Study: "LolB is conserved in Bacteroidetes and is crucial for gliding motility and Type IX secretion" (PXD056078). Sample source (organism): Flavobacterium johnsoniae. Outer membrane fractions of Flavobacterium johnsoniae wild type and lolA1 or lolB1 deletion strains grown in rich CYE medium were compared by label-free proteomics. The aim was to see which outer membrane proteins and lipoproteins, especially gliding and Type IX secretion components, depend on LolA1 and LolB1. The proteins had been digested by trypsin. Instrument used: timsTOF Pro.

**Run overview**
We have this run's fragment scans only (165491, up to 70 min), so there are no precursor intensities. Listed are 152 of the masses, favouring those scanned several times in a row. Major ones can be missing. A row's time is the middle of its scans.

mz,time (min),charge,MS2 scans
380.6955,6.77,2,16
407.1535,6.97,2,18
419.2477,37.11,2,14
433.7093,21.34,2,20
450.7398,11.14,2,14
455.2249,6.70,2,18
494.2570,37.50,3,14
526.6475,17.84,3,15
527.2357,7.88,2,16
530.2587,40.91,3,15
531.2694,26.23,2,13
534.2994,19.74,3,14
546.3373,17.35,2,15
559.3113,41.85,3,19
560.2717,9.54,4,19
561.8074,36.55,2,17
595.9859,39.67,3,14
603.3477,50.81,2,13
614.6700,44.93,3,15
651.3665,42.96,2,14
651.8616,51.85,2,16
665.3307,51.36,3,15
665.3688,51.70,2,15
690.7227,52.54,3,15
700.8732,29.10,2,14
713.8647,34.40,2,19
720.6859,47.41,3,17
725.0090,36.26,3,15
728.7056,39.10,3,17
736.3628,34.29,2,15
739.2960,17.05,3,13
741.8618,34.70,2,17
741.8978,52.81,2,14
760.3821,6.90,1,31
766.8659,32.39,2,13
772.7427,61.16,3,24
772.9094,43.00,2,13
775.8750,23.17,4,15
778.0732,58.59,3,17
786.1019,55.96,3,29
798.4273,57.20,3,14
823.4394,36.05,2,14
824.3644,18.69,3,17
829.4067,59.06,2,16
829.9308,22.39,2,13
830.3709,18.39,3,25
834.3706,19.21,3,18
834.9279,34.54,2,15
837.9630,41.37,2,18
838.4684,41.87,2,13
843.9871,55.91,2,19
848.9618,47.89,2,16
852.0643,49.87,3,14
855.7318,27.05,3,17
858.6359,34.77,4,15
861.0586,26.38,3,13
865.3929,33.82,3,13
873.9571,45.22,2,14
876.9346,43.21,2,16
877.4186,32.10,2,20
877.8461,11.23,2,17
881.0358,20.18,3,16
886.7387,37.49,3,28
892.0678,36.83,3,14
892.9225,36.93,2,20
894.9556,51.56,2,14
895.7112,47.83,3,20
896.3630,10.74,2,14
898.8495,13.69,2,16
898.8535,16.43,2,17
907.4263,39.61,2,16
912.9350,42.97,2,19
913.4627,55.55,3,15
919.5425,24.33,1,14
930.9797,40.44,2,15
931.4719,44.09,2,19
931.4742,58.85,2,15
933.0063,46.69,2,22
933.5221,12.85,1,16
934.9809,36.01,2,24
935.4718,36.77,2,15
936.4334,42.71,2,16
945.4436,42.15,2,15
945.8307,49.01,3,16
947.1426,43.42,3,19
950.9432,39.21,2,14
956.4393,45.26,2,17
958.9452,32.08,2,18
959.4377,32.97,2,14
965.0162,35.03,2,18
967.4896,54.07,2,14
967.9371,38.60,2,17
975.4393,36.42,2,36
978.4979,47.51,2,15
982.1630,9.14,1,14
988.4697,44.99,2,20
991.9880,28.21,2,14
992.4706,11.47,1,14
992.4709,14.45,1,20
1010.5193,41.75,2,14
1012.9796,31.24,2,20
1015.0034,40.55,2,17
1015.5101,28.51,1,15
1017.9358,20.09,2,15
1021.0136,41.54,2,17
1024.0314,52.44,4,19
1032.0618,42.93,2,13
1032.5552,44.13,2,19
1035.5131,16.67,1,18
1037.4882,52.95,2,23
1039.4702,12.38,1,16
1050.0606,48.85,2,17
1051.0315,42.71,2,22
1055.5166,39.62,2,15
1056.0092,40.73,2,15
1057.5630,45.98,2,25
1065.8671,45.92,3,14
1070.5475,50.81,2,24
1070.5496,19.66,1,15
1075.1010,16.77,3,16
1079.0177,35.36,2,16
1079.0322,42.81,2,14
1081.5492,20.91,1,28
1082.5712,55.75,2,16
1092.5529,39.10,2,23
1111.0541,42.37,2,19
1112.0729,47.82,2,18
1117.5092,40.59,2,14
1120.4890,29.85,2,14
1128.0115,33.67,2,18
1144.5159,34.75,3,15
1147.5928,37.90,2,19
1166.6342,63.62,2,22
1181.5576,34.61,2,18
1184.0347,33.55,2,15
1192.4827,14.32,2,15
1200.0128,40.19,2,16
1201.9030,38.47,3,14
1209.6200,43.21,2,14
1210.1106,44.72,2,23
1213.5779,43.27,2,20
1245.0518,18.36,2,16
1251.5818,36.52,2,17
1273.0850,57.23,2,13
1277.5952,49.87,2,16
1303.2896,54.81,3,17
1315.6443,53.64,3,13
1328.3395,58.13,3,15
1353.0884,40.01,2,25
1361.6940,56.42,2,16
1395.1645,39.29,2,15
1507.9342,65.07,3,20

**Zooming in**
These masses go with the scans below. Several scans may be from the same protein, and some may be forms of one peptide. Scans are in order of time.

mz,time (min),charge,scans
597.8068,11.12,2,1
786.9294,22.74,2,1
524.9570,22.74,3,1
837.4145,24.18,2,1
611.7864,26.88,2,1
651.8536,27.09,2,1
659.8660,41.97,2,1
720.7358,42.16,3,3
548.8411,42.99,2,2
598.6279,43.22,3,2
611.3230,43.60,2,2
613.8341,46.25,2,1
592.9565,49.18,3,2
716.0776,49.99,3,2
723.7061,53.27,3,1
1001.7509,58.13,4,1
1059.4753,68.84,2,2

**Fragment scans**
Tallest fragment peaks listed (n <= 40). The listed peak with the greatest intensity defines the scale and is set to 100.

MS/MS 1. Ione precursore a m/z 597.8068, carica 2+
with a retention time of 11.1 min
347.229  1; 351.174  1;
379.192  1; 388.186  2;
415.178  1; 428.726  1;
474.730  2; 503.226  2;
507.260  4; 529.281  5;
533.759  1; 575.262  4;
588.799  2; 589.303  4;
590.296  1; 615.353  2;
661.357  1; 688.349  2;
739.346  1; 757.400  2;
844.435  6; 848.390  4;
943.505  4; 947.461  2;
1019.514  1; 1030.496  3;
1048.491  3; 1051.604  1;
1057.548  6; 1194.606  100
Interpreted peaks:
347.229 → y3
507.260 → y4
757.400 → y6
844.435 → y7
943.505 → y8
1057.548 → y9
529.281 → y9++
351.174 → b3
575.262 → b5
688.349 → b6
848.390 → b7
947.461 → b8
1048.491 → b9
1030.496 → b9-H2O
588.799 → prec-H2O++
589.303 → prec-NH3++
1194.606 → prec
Proposed peptide: HNVSHLC[Carbamidomethyl]VTK, secure

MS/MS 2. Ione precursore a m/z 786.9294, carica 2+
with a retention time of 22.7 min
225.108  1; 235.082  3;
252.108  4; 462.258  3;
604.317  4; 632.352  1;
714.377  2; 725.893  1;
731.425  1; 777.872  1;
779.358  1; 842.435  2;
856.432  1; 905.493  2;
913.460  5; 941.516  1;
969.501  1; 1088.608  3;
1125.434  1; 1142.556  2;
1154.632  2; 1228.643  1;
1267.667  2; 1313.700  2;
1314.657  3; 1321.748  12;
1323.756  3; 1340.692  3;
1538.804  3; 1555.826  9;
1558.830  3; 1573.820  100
Interpreted peaks:
842.435 → y8
941.516 → y9
1321.748 → y13
252.108 → b2
632.352 → b6
731.425 → b7
462.258 → y9-H2O++
235.082 → b2-NH3
Proposed peptide: NHPIGIVTHADLASK, uncertain

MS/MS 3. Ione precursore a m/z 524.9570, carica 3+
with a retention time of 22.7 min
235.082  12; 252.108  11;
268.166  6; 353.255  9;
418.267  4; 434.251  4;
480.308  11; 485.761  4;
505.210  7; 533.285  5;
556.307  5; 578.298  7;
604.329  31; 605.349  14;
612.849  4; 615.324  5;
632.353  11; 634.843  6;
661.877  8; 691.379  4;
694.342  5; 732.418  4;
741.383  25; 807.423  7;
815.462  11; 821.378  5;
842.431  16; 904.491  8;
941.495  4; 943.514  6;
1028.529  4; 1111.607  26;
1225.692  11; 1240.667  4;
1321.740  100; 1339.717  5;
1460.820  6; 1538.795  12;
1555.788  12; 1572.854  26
Interpreted peaks:
418.267 → y4
533.285 → y5
604.329 → y6
741.383 → y7
842.431 → y8
941.495 → y9
1111.607 → y11
556.307 → y11++
612.849 → y12++
1321.740 → y13
252.108 → b2
632.353 → b6
578.298 → b11++
634.843 → b12++
1339.717 → b13
235.082 → b2-NH3
615.324 → b6-NH3
1572.854 → prec
268.166 → internal PIG
Proposed peptide: NHPIGIVTHADLASK, secure

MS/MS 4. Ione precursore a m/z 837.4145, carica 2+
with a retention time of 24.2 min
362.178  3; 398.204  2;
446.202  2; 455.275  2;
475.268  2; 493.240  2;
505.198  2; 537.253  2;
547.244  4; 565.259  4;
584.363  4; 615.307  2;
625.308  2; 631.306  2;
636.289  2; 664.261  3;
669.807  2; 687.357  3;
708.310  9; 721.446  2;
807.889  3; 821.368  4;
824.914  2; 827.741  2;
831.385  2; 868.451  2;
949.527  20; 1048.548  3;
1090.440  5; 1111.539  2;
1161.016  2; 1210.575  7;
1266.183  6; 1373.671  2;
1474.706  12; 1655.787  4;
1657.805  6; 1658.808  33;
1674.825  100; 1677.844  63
Interpreted peaks:
949.527 → y8
475.268 → y8++
1373.671 → y11
1474.706 → y12
565.259 → b5
1090.440 → b9
446.202 → b4-H2O
547.244 → b5-H2O
Proposed peptide: AQTYTC[Carbamidomethyl]PMHPQIVK, probable

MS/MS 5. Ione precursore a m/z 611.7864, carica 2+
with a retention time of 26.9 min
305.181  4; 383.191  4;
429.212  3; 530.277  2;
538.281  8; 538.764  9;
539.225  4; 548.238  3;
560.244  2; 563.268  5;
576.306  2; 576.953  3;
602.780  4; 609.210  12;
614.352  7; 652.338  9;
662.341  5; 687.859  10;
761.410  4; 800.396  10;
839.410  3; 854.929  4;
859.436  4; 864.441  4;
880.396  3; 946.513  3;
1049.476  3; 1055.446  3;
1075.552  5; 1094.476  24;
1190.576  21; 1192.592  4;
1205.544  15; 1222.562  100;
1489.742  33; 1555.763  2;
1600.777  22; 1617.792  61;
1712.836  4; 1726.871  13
Interpreted peaks: nothing assigned
Proposed peptide: no peptide assigned

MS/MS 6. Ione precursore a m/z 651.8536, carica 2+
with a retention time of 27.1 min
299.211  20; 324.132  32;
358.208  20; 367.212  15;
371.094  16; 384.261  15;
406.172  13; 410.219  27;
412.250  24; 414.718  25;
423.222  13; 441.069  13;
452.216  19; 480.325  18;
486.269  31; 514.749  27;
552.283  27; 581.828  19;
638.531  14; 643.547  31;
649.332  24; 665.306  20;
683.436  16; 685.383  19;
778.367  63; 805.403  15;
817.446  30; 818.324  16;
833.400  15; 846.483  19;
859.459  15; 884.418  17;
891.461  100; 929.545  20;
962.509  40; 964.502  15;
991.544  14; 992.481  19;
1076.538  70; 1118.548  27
Interpreted peaks:
358.208 → y3
486.269 → y4
649.332 → y5
778.367 → y6
891.461 → y7
962.509 → y8
1076.538 → y9
412.250 → b4
817.446 → b7
384.261 → a4
406.172 → internal YQN
Proposed peptide: ILNAIEYQNPK, uncertain / IINAIEYQNPK, uncertain

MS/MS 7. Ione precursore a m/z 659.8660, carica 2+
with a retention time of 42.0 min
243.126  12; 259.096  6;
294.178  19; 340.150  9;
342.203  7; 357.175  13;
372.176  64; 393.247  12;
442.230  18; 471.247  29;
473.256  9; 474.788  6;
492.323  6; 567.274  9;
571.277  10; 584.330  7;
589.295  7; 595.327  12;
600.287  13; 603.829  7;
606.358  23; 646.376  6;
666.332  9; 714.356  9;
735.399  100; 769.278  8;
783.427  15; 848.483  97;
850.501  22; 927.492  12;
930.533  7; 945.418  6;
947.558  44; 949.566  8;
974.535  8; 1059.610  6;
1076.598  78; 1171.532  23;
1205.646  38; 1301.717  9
Interpreted peaks:
294.178 → y2
393.247 → y3
492.323 → y4
606.358 → y5
735.399 → y6
848.483 → y7
947.558 → y8
1076.598 → y9
1205.646 → y10
372.176 → b3
471.247 → b4
584.330 → b5
930.533 → y8-NH3
342.203 → internal EVI
357.175 → internal IEN
442.230 → internal ENVV
Proposed peptide: IEEVIENVVFK, secure

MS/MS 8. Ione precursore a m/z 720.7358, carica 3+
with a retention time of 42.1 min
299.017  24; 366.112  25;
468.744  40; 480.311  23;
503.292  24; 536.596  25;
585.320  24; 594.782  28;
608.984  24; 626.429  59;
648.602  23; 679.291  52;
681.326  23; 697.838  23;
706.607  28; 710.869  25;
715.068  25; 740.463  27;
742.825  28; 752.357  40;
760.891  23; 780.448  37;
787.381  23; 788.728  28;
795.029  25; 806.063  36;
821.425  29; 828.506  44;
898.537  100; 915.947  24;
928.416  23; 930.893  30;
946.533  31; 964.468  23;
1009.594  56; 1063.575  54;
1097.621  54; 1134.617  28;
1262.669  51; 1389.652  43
Interpreted peaks:
626.429 → y6
740.463 → y7
898.537 → y9
1097.621 → y11
752.357 → b7
1063.575 → b10
1134.617 → b11
1262.669 → b12
710.869 → b14++
715.068 → prec-NH3+++
Proposed peptide: GIISEHDLVVAQASNPGVLIK, probable

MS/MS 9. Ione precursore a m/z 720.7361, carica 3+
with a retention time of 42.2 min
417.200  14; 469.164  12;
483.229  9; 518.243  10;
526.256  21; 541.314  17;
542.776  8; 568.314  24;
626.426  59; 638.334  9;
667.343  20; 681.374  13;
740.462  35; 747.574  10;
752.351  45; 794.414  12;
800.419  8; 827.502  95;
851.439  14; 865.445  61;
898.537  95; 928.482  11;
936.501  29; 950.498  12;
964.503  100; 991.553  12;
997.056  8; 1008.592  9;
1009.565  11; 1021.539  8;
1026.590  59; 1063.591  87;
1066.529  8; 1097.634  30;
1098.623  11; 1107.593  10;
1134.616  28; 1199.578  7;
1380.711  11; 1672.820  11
Same precursor as scan 8 and at about the same time. Shared peaks include that scan's b7, b10, b11, y6, y7, y9 and y11.
Interpreted peaks:
626.426 → y6
740.462 → y7
827.502 → y8
898.537 → y9
1026.590 → y10
1097.634 → y11
752.351 → b7
865.445 → b8
964.503 → b9
1063.591 → b10
1134.616 → b11
1008.592 → y10-H2O
1009.565 → y10-NH3
Proposed peptide: GIISEHDLVVAQASNPGVLIK, probable

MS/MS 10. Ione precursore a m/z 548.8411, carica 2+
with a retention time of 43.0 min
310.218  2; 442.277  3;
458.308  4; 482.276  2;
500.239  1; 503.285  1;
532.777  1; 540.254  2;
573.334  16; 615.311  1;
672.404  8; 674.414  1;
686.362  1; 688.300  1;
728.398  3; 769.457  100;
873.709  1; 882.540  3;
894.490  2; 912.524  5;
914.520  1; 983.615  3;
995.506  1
Interpreted peaks:
458.308 → y4
573.334 → y5
672.404 → y6
769.457 → y7
882.540 → y8
Proposed peptide: LTIPVDAVIR, secure

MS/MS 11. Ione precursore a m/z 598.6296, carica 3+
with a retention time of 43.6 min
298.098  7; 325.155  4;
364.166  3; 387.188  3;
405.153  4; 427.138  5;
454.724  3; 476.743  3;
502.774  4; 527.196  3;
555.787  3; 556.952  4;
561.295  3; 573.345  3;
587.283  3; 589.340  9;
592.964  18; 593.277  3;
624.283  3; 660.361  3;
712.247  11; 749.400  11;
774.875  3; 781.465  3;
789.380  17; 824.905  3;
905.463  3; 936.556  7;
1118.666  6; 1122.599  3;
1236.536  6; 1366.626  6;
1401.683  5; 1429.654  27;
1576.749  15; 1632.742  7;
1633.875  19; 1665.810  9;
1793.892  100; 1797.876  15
Interpreted peaks:
1633.875 → y14
298.098 → b2
427.138 → b3
593.277 → b10++
1429.654 → b12
1576.749 → b13
1401.683 → a12
592.964 → prec-NH3+++
1793.892 → prec
Proposed peptide: C[Carbamidomethyl]HEGDIFGLRPFFAK, probable

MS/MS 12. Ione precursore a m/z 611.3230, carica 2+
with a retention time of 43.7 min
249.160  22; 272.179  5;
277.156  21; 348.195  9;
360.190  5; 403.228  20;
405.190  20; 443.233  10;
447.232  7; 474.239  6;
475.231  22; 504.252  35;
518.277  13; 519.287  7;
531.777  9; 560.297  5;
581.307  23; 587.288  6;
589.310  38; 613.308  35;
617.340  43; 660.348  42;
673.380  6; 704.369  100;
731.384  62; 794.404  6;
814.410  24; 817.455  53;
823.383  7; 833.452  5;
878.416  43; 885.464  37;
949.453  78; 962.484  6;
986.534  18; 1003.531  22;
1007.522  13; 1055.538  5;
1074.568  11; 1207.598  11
Interpreted peaks:
447.232 → y4
504.252 → y5
617.340 → y6
704.369 → y7
817.455 → y8
1003.531 → y9
1074.568 → y10
405.190 → b3
518.277 → b4
Proposed peptide: FAWLSIGSQGR, secure

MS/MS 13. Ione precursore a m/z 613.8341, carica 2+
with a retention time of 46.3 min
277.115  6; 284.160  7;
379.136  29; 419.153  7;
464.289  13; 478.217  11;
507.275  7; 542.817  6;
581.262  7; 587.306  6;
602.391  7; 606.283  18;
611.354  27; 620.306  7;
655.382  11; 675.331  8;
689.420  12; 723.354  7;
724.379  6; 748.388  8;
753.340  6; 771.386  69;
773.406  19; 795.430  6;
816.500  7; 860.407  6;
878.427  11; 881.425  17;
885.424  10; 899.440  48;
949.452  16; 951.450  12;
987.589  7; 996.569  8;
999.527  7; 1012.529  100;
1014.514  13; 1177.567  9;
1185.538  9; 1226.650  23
Interpreted peaks:
464.289 → y4
611.354 → y5
771.386 → y6
899.440 → y7
1012.529 → y8
Proposed peptide: TIIQC[Carbamidomethyl]FAVFK, secure

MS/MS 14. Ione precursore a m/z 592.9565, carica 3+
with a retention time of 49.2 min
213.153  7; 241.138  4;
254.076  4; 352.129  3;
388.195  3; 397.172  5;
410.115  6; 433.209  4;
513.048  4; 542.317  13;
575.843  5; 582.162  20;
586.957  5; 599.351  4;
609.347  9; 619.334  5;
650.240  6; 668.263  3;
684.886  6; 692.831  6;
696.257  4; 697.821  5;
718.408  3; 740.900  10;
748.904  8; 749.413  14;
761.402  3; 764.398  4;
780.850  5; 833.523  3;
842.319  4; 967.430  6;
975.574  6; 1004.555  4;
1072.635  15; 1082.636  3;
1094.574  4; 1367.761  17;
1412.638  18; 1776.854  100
Interpreted peaks:
609.347 → y5
1082.636 → y9
1367.761 → y12
748.904 → y13++
410.115 → b3
582.162 → b5
842.319 → b7
1412.638 → b12
697.821 → b12-H2O++
586.957 → prec-H2O+++
1776.854 → prec
433.209 → internal GDIF
Proposed peptide: C[Pyro-carbamidomethyl]HEGDIFGLRPFFAK, favoured

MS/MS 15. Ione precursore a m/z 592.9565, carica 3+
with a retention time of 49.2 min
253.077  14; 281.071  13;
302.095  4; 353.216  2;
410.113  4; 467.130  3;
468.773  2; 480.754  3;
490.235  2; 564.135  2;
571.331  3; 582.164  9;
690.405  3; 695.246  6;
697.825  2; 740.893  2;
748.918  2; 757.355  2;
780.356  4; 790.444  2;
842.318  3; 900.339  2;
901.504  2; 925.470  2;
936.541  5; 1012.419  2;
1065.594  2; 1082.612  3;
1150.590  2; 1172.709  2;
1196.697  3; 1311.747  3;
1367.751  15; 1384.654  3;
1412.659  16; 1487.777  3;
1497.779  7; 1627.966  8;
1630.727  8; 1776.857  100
Against scan 11, this peptide measures about 17.02 Da lighter. Moved by the same mass: scan 11's b2 to 281.071, b3 to 410.113, b12 to 1412.659.
Interpreted peaks:
1082.612 → y9
1367.751 → y12
281.071 → b2
410.113 → b3
467.130 → b4
582.164 → b5
695.246 → b6
842.318 → b7
1012.419 → b9
1412.659 → b12
780.356 → b13++
1630.727 → b14
1065.594 → y9-NH3
697.825 → b12-H2O++
253.077 → a2
1384.654 → a12
1776.857 → prec
Proposed peptide: C[Pyro-carbamidomethyl]HEGDIFGLRPFFAK, favoured

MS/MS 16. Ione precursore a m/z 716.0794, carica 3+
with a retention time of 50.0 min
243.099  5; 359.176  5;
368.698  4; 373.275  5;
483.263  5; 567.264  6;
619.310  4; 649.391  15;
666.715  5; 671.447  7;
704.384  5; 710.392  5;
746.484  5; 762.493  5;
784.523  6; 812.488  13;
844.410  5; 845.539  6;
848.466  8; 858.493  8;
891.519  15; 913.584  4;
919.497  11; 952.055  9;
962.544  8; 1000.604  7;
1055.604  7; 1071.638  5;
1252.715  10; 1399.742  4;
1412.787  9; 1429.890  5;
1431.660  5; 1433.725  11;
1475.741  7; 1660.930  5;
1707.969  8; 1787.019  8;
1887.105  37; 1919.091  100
Interpreted peaks:
373.275 → y3
671.447 → y6
784.523 → y7
913.584 → y8
1000.604 → y9
1071.638 → y10
1919.091 → y18
848.466 → b8
710.392 → prec-NH3+++
Proposed peptide: NIPISHVSNIASEINLAIIK, probable

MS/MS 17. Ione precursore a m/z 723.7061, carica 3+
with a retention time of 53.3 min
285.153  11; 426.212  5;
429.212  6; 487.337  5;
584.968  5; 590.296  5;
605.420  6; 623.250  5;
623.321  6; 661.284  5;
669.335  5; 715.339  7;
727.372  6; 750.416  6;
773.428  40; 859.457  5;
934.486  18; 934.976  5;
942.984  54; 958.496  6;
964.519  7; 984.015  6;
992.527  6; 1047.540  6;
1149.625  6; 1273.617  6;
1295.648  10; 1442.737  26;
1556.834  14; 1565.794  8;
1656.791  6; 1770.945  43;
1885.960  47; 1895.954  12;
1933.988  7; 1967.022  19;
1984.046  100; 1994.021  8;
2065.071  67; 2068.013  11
Interpreted peaks:
487.337 → y4
773.428 → y7
1442.737 → y12
1770.945 → y15
942.984 → y16++
1984.046 → y17
992.527 → y17++
285.153 → b3
727.372 → b7
934.486 → y16-NH3++
1967.022 → y17-NH3
984.015 → y17-NH3++
429.212 → internal VNNT
Proposed peptide: NAVNNTLFFDFLGNDALKR, probable

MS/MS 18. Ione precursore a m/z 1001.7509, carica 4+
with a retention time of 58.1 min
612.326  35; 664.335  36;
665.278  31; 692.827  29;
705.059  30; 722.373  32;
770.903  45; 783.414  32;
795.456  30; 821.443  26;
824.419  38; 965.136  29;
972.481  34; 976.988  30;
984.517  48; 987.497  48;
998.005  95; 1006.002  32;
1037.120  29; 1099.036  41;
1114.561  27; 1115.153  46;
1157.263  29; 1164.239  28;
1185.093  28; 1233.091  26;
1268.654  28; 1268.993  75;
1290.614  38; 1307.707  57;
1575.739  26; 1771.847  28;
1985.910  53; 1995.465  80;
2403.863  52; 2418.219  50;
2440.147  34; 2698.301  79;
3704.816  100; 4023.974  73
Interpreted peaks: nothing assigned
Proposed peptide: no reliable match

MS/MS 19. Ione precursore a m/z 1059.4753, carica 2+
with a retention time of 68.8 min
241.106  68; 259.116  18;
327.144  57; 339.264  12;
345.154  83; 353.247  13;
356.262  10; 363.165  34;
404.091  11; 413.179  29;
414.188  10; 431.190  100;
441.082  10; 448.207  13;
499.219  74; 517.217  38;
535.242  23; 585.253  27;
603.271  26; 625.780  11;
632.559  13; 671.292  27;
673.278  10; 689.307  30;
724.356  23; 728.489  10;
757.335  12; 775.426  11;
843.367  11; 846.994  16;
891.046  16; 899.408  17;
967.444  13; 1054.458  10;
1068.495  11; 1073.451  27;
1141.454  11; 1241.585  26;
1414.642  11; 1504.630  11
Interpreted peaks:
448.207 → y4
535.242 → y5
431.190 → b4
757.335 → b6
517.217 → y5-H2O
413.179 → b4-H2O
Proposed peptide: AMDIYYQYKIFM[Oxidation]SDDAK, probable

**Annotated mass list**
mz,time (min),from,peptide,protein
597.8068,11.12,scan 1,HNVSHLC[Carbamidomethyl]VTK,CBS domain-containing protein (A0A1M5STL0)
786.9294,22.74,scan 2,NHPIGIVTHADLASK (uncertain),"CBS domain-containing protein (A0A1M5STL0), if the peptide is right"
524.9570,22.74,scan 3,NHPIGIVTHADLASK,CBS domain-containing protein (A0A1M5STL0)
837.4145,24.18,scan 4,AQTYTC[Carbamidomethyl]PMHPQIVK,"Hypothetical lipoprotein, efflux transporter, RND family, MFP subunit (A5FFD3)"
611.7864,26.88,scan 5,unassigned,-
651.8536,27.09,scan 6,ILNAIEYQNPK (I or L uncertain),Transglutaminase (A0A1J7CMA7)
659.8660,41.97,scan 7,IEEVIENVVFK,CBS domain-containing protein (A0A1M5STL0)
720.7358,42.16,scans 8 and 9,GIISEHDLVVAQASNPGVLIK,CBS domain-containing protein (A0A1M5STL0)
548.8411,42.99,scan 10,LTIPVDAVIR,"Hypothetical lipoprotein, efflux transporter, RND family, MFP subunit (A5FFD3)"
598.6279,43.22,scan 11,C[Carbamidomethyl]HEGDIFGLRPFFAK,CBS domain-containing protein (A0A1M5STL0)
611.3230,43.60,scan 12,FAWLSIGSQGR,CBS domain-containing protein (A0A1M5STL0)
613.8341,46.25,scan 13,TIIQC[Carbamidomethyl]FAVFK,Transglutaminase (A0A1J7CMA7)
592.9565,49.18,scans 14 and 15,C[Pyro-carbamidomethyl]HEGDIFGLRPFFAK (uncertain),"CBS domain-containing protein (A0A1M5STL0), if the peptide is right"
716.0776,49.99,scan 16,NIPISHVSNIASEINLAIIK,CBS domain-containing protein (A0A1M5STL0)
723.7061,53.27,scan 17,NAVNNTLFFDFLGNDALKR,CBS domain-containing protein (A0A1M5STL0)
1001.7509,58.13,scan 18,unassigned,-
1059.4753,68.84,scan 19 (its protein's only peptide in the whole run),AMDIYYQYKIFM[Oxidation]SDDAK,Xylosidase (A0A1J7BSS1) (rests on one peptide)

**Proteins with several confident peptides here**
- Scans 1, 3, 7, 8, 9, 11, 12, 16 and 17: 8 peptides of CBS domain-containing protein (SAMN05444388_110129, A0A1M5STL0). These scans cover residues 79-93, 206-220, 259-268, 278-298, 327-346, 363-373 and 474-503 of its 637 residues. Scans 2, 14 and 15 may belong here too.
- Scans 4 and 10: 2 peptides of Hypothetical lipoprotein, efflux transporter, RND family, MFP subunit (Fjoh_3072, A5FFD3). These scans cover residues 37-50 and 326-335 of its 404 residues.
- Scans 6 and 13: 2 peptides of Transglutaminase (BKM63_18140, A0A1J7CMA7). These scans cover residues 138-148 and 172-181 of its 310 residues.